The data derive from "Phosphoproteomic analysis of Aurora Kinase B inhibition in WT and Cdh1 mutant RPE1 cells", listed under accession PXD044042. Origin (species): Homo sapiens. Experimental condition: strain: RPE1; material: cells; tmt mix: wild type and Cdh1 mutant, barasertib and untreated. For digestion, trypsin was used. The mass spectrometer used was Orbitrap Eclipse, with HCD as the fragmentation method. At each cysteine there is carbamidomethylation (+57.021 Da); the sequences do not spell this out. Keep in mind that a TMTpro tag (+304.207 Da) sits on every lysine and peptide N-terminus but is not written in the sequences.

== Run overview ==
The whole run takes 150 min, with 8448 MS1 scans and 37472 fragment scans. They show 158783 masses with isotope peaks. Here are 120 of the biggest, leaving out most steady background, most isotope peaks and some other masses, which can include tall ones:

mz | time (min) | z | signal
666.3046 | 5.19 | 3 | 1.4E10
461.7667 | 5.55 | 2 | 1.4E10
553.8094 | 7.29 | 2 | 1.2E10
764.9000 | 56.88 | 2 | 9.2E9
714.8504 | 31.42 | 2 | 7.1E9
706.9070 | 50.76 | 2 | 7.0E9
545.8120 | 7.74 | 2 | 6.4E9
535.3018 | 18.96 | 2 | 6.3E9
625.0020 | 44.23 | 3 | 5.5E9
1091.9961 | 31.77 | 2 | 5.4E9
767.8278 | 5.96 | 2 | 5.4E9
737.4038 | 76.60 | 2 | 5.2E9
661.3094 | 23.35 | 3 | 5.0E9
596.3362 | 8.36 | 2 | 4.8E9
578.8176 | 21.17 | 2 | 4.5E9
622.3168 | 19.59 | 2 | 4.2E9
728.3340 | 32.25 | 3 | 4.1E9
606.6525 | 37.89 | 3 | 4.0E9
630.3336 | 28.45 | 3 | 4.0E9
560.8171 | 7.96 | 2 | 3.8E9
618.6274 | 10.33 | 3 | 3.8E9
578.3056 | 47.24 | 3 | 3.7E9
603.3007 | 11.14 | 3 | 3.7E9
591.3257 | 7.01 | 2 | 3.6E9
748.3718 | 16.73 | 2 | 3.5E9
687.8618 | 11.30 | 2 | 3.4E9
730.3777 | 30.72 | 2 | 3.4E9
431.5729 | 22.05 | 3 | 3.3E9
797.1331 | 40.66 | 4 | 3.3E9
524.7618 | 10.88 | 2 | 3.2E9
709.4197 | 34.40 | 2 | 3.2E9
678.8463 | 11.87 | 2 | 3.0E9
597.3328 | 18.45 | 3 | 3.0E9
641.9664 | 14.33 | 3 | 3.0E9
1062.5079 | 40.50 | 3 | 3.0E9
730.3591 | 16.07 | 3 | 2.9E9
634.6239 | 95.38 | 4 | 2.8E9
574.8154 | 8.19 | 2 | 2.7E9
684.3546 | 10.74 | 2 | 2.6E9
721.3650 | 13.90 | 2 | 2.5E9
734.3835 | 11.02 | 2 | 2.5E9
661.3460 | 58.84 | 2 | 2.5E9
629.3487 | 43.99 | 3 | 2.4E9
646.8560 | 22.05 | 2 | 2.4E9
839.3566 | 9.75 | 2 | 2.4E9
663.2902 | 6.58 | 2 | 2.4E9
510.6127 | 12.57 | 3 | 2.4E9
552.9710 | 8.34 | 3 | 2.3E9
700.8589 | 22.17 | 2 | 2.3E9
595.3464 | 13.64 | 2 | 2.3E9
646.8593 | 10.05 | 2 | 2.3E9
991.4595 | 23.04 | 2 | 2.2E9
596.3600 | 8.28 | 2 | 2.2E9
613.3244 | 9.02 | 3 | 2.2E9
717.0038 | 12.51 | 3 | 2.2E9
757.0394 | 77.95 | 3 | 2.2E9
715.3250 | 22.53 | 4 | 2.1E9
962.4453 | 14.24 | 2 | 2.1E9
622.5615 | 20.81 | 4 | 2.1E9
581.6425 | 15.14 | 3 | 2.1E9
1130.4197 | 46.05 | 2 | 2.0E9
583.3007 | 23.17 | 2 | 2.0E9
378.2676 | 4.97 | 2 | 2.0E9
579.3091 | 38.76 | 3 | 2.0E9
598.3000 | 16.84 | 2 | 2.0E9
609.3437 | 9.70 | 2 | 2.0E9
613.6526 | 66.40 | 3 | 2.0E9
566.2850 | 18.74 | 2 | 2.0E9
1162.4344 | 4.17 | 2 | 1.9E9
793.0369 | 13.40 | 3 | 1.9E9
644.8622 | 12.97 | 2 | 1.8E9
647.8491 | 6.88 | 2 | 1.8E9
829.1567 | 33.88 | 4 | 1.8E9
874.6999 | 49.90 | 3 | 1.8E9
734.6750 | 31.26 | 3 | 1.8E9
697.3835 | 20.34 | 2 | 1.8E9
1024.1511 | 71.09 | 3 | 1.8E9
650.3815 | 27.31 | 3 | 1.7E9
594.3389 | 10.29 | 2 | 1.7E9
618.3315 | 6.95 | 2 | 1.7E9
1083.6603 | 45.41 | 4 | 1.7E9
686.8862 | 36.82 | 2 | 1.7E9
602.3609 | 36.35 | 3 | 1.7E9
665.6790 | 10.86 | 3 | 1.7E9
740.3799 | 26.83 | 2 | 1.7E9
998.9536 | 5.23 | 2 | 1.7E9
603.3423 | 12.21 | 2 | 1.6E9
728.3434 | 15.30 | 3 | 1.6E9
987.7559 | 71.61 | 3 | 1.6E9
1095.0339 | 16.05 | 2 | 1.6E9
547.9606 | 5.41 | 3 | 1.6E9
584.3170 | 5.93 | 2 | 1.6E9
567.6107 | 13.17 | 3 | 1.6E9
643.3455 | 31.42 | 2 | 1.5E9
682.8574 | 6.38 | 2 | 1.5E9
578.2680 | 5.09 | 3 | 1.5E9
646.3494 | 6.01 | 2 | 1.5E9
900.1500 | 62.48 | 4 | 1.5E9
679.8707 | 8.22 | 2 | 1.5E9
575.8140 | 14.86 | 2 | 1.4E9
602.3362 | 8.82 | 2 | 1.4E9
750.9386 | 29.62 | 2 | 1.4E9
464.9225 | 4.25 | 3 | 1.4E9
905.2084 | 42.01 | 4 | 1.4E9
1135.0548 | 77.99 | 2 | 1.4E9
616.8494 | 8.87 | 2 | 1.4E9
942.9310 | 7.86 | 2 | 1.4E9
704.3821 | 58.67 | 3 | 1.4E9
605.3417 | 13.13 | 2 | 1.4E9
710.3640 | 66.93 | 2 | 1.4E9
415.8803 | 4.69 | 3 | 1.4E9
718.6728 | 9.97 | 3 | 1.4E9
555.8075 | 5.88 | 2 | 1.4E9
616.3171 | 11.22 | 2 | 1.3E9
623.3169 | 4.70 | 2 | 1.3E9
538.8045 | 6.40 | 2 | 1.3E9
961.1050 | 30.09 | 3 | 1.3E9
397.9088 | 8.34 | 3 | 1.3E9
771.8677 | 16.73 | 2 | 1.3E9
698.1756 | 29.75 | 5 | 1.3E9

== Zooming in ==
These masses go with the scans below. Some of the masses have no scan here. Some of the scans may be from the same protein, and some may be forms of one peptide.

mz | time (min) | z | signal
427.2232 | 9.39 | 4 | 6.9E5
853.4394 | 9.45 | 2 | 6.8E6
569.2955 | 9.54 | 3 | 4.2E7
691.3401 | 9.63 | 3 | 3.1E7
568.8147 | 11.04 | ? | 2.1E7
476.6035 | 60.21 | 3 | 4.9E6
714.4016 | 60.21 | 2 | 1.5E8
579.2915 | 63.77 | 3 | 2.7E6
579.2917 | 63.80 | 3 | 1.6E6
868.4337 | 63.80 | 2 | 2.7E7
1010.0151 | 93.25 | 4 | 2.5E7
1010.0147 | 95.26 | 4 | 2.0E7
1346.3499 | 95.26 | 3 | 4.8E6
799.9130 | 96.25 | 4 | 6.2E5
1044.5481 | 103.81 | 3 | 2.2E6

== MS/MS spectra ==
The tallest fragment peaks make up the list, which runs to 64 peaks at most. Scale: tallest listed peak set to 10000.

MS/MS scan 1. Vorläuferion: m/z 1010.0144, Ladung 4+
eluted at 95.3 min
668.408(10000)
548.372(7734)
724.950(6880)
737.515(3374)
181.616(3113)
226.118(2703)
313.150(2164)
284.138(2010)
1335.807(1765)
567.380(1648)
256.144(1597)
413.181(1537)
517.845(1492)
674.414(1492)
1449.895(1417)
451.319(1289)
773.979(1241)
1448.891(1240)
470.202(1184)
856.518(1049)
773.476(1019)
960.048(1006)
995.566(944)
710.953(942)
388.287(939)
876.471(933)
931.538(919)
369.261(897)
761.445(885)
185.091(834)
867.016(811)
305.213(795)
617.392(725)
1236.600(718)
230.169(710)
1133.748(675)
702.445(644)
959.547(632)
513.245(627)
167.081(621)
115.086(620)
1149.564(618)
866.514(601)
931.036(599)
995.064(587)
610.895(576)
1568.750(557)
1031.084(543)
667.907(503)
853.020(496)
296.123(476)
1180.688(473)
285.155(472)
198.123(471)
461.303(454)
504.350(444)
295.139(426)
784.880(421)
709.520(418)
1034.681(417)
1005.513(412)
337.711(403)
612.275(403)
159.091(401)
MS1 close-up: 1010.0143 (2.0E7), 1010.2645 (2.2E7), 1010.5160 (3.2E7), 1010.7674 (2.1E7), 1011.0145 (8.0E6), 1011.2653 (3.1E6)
Fragment ions: 451.319: y1 +K | 548.372: y2 +P | 737.515: b1 +K | 369.261: b1 2+ | 461.303: b3 2+ +PS | 1034.681: b4 +L | 517.845: b4 2+ | 1133.748: b5 +V | 567.380: b5 2+ | 610.895: b6 2+ +S | 1335.807: b7 +D | 668.408: b7 2+ | 1448.891: b8 +L | 724.950: b8 2+ | 773.476: b9 2+ +P | 866.514: b10 2+ +W | 931.036: b11 2+ +E | 959.547: b12 2+ +G | 995.064: b13 2+ +A | 617.392: y3-H3PO4 | 674.414: y4-H3PO4 | 337.711: y4-H3PO4 2+ | 761.445: y5-H3PO4 | 876.471: y6-H3PO4 | 1149.564: y9-H3PO4 | 1236.600: y10-H3PO4 | 709.520: a1 | 1005.513: p-H2O 4+ | 167.081: PS-H2O internal | 185.091: PS internal | 198.123: PQ-CO internal | 226.118: PQ internal | 256.144: PW-CO internal | 284.138: PW internal | 295.139: PQS-H2O internal | 313.150: PQS internal | 413.181: PWE internal | 470.202: PWEG internal | 612.275: PWEGAA internal | 159.091: Imm-W | 305.213: whole tag | 773.979: b9 2+ iso1 | 867.016: b10 2+ iso1 | 931.538: b11 2+ iso1 | 960.048: b12 2+ iso1 | 995.566: b13 2+ iso1 | 1449.895: b8 iso1
Peptide: KPSLVSDLPWEGAAPQSPSFSGSEDSGS[Phospho]PK 99%

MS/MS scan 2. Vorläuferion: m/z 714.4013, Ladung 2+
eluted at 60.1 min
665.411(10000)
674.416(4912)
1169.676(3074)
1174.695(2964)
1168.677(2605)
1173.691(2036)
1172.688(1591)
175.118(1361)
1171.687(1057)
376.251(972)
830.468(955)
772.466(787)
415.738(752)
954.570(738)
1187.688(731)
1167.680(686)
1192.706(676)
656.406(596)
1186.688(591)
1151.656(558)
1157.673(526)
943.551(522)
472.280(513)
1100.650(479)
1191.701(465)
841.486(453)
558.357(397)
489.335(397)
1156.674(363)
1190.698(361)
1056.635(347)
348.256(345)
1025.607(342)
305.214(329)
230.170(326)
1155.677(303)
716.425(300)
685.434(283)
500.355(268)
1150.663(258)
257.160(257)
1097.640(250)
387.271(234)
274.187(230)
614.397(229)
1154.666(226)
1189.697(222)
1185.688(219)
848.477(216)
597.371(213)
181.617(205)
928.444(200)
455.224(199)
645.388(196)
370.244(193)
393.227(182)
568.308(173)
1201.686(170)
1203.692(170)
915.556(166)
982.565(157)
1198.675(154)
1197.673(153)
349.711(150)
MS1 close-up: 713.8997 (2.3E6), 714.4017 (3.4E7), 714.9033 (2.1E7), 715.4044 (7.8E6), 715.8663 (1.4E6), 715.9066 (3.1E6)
Fragment ions: 175.118: y1 +R | 274.187: y2 +V | 387.271: y3 +L | 500.355: y4 +L | 614.397: y5 +N | 685.434: y6 +A | 772.466: y7 +S | 376.251: b1 +A | 489.335: b2 +I | 928.444: b6 | 257.160: y2-NH3 | 370.244: y3-NH3 | 597.371: y5-NH3 | 841.486: y8-H3PO4 | 954.570: y9-H3PO4 | 558.357: b3-H3PO4 | 645.388: b4-H3PO4 | 716.425: b5-H3PO4 | 830.468: b6-H3PO4 | 943.551: b7-H3PO4 | 1056.635: b8-H3PO4 | 348.256: a1 | 665.411: p-H3PO4 2+ | 305.214: whole tag
Peptide: AIS[Phospho]SANLLVR 98%

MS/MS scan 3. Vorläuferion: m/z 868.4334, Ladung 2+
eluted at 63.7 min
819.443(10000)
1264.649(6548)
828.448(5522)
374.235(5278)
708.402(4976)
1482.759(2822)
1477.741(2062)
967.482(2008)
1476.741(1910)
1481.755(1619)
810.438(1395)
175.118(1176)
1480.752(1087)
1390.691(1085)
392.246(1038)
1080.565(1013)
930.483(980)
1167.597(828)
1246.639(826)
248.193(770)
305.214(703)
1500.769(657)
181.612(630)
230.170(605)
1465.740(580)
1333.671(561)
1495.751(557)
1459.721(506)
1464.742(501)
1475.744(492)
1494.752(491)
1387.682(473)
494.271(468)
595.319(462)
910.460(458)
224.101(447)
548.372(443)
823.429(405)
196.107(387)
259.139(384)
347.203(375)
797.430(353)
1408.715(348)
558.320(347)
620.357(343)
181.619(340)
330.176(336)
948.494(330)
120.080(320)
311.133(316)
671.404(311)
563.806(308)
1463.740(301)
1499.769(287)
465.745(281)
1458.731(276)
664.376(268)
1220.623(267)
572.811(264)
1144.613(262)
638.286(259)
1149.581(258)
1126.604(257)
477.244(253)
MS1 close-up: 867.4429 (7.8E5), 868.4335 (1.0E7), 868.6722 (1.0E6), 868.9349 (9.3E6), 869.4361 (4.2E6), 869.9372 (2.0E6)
Fragment ions: 175.118: y1 +R | 347.203: y3 +AT | 494.271: y4 +F | 595.319: y5 +T | 708.402: y6 +L | 823.429: y7 +D | 910.460: y8 +S | 967.482: y9 +G | 1080.565: y10 +L | 1167.597: y11 +S | 1264.649: y12 +P | 259.139: y2-NH3 | 330.176: y3-NH3 | 477.244: y4-NH3 | 1149.581: y11-H2O | 1246.639: y12-H2O | 558.320: b3-H3PO4 | 638.286: b3-H2O | 671.404: b4-H3PO4 | 930.483: b7-H3PO4 | 1144.613: b9-H3PO4 | 819.443: p-H3PO4 2+ | 120.080: Imm-F | 305.214: whole tag
Peptide: S[Phospho]PSLGSDLTFATR 99%

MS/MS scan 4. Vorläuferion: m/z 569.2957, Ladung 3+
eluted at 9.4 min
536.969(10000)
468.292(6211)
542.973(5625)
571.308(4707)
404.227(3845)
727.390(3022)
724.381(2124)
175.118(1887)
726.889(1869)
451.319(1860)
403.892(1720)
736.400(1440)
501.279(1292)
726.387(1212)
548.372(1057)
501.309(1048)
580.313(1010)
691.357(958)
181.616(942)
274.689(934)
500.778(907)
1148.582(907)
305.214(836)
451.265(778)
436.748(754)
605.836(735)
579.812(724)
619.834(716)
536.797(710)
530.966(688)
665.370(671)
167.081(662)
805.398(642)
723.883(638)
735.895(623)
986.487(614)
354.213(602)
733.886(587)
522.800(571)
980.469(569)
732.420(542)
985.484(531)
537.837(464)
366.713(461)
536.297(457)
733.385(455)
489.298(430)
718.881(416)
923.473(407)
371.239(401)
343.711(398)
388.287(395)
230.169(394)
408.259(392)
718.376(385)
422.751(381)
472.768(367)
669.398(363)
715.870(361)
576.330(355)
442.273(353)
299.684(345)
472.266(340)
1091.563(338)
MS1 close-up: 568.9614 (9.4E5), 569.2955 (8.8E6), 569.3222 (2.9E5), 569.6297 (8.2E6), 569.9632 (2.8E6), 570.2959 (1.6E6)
Fragment ions: 175.118: y1 +R | 371.239: y3 +PV | 468.292: y4 +P | 436.748: b6 2+ | 472.266: b7 2+ +A | 500.778: b8 2+ +G | 536.297: b9 2+ +A | 354.213: y3-NH3 | 451.265: y4-NH3 | 665.370: y7-H3PO4 | 501.309: b2-NH3 | 299.684: b3-NH3 2+ | 669.398: b4-NH3 | 305.214: whole tag | 472.768: b7 2+ iso1
Peptide: RGPAGEAGAS[Phospho]PPVR 99%

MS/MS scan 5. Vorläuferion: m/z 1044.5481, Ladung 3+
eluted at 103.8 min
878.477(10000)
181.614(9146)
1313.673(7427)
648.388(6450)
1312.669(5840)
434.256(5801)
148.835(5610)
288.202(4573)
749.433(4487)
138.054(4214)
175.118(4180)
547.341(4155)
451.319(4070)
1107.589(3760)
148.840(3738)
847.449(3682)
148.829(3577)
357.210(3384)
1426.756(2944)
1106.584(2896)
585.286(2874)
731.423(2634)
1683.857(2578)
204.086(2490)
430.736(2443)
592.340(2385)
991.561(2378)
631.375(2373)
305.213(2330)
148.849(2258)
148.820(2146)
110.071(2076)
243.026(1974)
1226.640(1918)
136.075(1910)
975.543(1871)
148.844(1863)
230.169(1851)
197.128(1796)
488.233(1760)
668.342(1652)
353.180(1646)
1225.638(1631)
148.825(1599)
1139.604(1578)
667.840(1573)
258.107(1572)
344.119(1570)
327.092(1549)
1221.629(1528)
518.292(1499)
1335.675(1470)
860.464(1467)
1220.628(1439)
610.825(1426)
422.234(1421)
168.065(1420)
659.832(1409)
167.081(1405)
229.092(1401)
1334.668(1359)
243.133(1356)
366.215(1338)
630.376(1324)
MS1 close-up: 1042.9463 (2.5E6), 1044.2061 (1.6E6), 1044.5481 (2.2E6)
Fragment ions: none
Peptide: no confident match

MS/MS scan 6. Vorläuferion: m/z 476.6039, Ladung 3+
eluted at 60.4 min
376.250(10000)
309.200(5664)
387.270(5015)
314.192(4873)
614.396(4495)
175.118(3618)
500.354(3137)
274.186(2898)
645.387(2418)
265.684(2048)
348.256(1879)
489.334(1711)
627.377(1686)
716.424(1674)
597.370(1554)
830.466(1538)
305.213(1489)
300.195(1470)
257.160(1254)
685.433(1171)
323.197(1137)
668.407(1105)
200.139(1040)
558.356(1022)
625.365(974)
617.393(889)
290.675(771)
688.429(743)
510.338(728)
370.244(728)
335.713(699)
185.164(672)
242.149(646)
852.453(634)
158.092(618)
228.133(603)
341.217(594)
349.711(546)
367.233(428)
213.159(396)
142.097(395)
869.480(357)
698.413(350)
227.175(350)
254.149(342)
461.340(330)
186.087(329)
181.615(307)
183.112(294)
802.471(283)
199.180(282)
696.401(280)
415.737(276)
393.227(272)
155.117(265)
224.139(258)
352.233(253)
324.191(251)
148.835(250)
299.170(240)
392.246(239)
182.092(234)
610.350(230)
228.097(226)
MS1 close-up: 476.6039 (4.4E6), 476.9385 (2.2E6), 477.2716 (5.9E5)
The same neutral mass as scan 2, in a different charge state and at about the same time. Recurring here: that scan's b1, b2, y1, y2, y3, y4, y5 and y6.
Fragment ions: 175.118: y1 +R | 274.186: y2 +V | 387.270: y3 +L | 500.354: y4 +L | 614.396: y5 +N | 685.433: y6 +A | 376.250: b1 +A | 489.334: b2 +I | 158.092: y1-NH3 | 257.160: y2-NH3 | 370.244: y3-NH3 | 597.370: y5-NH3 | 668.407: y6-NH3 | 558.356: b3-H3PO4 | 645.387: b4-H3PO4 | 716.424: b5-H3PO4 | 830.466: b6-H3PO4 | 348.256: a1 | 461.340: a2 | 185.164: LV-CO internal | 186.087: AN internal | 199.180: LL-CO internal | 200.139: NL-CO internal | 213.159: LV internal | 227.175: LL internal | 228.133: NL internal | 299.170: ANL internal | 341.217: NLL internal | 305.213: whole tag
Peptide: AIS[Phospho]SANLLVR 70% or AISS[Phospho]ANLLVR 30%
The peaks do not settle the modification site.

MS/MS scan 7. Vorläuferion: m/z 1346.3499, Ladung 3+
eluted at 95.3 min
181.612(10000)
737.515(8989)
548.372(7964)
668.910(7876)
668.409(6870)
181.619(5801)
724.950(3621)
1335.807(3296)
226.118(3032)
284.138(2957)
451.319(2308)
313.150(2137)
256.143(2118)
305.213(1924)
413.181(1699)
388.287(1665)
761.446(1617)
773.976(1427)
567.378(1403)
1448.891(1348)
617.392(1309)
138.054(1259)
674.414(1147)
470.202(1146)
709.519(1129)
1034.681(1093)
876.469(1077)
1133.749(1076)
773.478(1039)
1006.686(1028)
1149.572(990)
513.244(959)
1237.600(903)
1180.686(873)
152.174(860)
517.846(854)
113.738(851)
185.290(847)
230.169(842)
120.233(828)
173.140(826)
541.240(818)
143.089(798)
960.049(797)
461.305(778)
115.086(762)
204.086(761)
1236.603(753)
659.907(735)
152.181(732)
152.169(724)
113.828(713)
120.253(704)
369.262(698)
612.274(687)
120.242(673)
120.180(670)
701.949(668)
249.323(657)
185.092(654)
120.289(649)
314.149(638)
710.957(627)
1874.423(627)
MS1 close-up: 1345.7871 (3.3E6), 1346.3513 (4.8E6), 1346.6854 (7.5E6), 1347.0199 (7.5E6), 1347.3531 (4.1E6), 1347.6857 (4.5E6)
The same neutral mass as scan 1, in a different charge state and at about the same time. The peaks in common include scan 1's b5 2+, b7, b7 2+, b8, b8 2+, b9 2+, y1 and y2.
Fragment ions: 451.319: y1 +K | 548.372: y2 +P | 737.515: b1 +K | 369.262: b1 2+ | 461.305: b3 2+ +PS | 1034.681: b4 +L | 517.846: b4 2+ | 1133.749: b5 +V | 567.378: b5 2+ | 1335.807: b7 +SD | 668.409: b7 2+ | 1448.891: b8 +L | 724.950: b8 2+ | 773.478: b9 2+ +P | 617.392: y3-H3PO4 | 674.414: y4-H3PO4 | 761.446: y5-H3PO4 | 876.469: y6-H3PO4 | 1149.572: y9-H3PO4 | 1236.603: y10-H3PO4 | 709.519: a1 | 1006.686: a4 | 185.092: PS internal | 226.118: PQ internal | 256.143: PW-CO internal | 284.138: PW internal | 313.150: PQS internal | 413.181: PWE internal | 470.202: PWEG internal | 541.240: PWEGA internal | 612.274: PWEGAA internal | 305.213: whole tag | 668.910: b7 2+ iso1 | 773.976: b9 2+ iso1 | 1237.600: y10-H3PO4 iso1
Peptide: KPSLVSDLPWEGAAPQSPSFSGSEDSGS[Phospho]PK 98%

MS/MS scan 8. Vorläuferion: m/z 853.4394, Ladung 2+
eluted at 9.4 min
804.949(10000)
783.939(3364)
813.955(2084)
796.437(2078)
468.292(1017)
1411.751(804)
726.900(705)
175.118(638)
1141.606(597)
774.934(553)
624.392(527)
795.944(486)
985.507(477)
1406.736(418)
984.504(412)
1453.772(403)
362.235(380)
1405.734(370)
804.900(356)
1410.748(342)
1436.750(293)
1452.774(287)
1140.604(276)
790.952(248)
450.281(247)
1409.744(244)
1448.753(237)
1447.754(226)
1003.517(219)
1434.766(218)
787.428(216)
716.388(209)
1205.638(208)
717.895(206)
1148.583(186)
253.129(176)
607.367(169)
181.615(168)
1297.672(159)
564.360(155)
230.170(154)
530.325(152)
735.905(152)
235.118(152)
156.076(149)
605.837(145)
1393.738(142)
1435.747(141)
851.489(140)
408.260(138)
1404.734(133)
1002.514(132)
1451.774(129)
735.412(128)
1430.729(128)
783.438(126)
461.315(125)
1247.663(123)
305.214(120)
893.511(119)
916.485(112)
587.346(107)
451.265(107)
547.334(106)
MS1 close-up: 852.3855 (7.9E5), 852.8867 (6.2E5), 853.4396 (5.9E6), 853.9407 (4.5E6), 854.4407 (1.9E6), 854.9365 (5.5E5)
Fragment ions: 175.118: y1 +R | 624.392: y5 | 362.235: b1 +G | 530.325: b3 +PA | 587.346: b4 +G | 716.388: b5 +E | 787.428: b6 +A | 607.367: y5-NH3 | 984.504: b9-H3PO4 | 305.214: whole tag | 985.507: b9-H3PO4 iso1
Peptide: GPAGEAGAS[Phospho]PPVRR 90%

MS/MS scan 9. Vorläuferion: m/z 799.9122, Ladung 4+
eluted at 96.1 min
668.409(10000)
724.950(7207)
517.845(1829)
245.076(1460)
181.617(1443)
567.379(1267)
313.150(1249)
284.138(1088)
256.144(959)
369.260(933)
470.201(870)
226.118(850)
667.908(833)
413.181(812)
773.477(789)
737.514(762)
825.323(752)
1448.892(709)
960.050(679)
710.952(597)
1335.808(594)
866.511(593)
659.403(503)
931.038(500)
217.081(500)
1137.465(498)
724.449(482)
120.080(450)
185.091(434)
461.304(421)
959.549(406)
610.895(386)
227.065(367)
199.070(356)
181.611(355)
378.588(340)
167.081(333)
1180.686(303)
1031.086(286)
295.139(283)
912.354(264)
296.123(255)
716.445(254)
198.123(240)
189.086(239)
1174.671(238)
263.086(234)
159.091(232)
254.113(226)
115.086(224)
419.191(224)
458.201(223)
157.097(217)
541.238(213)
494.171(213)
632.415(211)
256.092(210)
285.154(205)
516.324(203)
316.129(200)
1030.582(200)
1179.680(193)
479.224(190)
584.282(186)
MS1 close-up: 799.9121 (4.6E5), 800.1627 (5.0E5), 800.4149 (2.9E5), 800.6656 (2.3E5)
Compared with scan 7, the neutral mass is about 840.41 Da lighter. Shared peaks include scan 7's b3 2+, b4 2+, b5 2+, b7, b7 2+, b8, b8 2+ and b9 2+.
Fragment ions: 263.086: y2 +ED | 494.171: y5 +SGS | 825.323: y8 +PSF | 912.354: y9 +S | 1137.465: y11 +PQ | 737.514: b1 +K | 369.260: b1 2+ | 461.304: b3 2+ +PS | 517.845: b4 2+ +L | 567.379: b5 2+ +V | 610.895: b6 2+ +S | 1335.808: b7 +D | 668.409: b7 2+ | 1448.892: b8 +L | 724.950: b8 2+ | 773.477: b9 2+ +P | 866.511: b10 2+ +W | 931.038: b11 2+ +E | 959.549: b12 2+ +G | 1030.582: b14 2+ +AA | 245.076: y2-H2O | 659.403: b7-H2O 2+ | 157.097: PS-CO internal | 167.081: PS-H2O internal | 185.091: PS internal | 189.086: SE-CO internal | 198.123: PQ-CO internal | 199.070: SE-H2O internal | 217.081: SE internal | 226.118: PQ internal | 256.144: PW-CO internal | 284.138: PW internal | 295.139: PQS-H2O internal | 313.150: PQS internal | 316.129: WE internal | 413.181: PWE internal | 419.191: SPSF internal | 470.201: PWEG internal | 541.238: PWEGA internal | 120.080: Imm-F | 159.091: Imm-W | 960.050: b12 2+ iso1 | 1031.086: b14 2+ iso1
Peptide: KPSLVSDLPWEGAAPQSPSFSGSED 99%

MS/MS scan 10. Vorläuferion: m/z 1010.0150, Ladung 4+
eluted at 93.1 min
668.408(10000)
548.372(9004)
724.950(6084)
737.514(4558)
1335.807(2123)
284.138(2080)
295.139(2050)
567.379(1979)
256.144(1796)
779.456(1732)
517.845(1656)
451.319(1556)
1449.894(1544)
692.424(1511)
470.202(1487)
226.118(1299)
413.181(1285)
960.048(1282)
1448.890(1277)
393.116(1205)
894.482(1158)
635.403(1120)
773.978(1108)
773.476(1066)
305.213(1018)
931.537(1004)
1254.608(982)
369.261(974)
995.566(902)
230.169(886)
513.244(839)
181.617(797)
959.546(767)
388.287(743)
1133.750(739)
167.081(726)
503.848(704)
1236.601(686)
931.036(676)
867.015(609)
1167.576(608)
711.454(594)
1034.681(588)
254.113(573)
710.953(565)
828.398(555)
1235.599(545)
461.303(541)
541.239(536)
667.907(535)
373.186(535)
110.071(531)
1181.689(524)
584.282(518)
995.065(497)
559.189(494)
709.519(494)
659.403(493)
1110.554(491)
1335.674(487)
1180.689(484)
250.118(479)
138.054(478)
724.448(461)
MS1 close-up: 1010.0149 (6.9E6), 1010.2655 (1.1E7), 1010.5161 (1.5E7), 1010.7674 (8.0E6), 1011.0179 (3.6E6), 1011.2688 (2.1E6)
Same precursor as scan 1, but 2 min earlier. A modification may sit on another residue here, which would move the fragments between the two sites. Shared peaks include that scan's b8, b8 2+, b9 2+, b11 2+, b12 2+, b13 2+, y1 and y2.
Fragment ions: 451.319: y1 +K | 548.372: y2 +P | 635.403: y3 +S | 692.424: y4 +G | 779.456: y5 +S | 894.482: y6 +D | 1110.554: y8 +SE | 1167.576: y9 +G | 1254.608: y10 +S | 737.514: b1 +K | 369.261: b1 2+ | 461.303: b3 2+ +PS | 1034.681: b4 +L | 517.845: b4 2+ | 1133.750: b5 +V | 567.379: b5 2+ | 1335.807: b7 +SD | 668.408: b7 2+ | 1448.890: b8 +L | 724.950: b8 2+ | 773.476: b9 2+ +P | 931.036: b11 2+ +WE | 959.546: b12 2+ +G | 995.065: b13 2+ +A | 1236.601: y10-H2O | 659.403: b7-H2O 2+ | 709.519: a1 | 226.118: PQ internal | 256.144: PW-CO internal | 284.138: PW internal | 393.116: PQS[Phospho] internal | 413.181: PWE internal | 470.202: PWEG internal | 541.239: PWEGA internal | 305.213: whole tag | 773.978: b9 2+ iso1 | 931.537: b11 2+ iso1 | 960.048: b12 2+ iso1 | 995.566: b13 2+ iso1 | 1449.894: b8 iso1
Peptide: KPSLVSDLPWEGAAPQS[Phospho]PSFSGSEDSGSPK 75% or KPSLVSDLPWEGAAPQSPS[Phospho]FSGSEDSGSPK 20% or KPSLVSDLPWEGAAPQSPSFS[Phospho]GSEDSGSPK 5%
The peaks do not settle the modification site.

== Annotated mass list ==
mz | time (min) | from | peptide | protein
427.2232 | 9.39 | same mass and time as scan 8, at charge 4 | GPAGEAGAS[Phospho]PPVRR | SNTB2
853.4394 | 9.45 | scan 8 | GPAGEAGAS[Phospho]PPVRR | SNTB2
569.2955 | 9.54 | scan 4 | RGPAGEAGAS[Phospho]PPVR | SNTB2
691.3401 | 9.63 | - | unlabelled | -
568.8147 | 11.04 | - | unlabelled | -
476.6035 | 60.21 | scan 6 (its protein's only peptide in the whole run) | AIS[Phospho]SANLLVR (site uncertain) | EML3 (rests on one peptide)
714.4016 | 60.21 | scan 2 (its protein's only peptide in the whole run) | AIS[Phospho]SANLLVR | EML3 (rests on one peptide)
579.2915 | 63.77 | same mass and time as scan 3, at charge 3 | S[Phospho]PSLGSDLTFATR | SNTB2
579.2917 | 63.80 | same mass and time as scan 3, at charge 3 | S[Phospho]PSLGSDLTFATR | SNTB2
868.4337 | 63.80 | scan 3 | S[Phospho]PSLGSDLTFATR | SNTB2
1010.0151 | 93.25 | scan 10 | KPSLVSDLPWEGAAPQS[Phospho]PSFSGSEDSGSPK (site uncertain) | SNTB2
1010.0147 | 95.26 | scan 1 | KPSLVSDLPWEGAAPQSPSFSGSEDSGS[Phospho]PK | SNTB2
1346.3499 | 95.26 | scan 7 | KPSLVSDLPWEGAAPQSPSFSGSEDSGS[Phospho]PK | SNTB2
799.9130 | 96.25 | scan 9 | KPSLVSDLPWEGAAPQSPSFSGSED | SNTB2
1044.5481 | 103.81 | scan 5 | unlabelled | -

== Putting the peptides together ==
- Scans 1, 3, 4, 7, 8, 9 and 10: 5 peptides of Beta-2-syntrophin (SNTB2, Q13425). These scans cover residues 101-115, 206-235 and 393-405 of its 540 residues.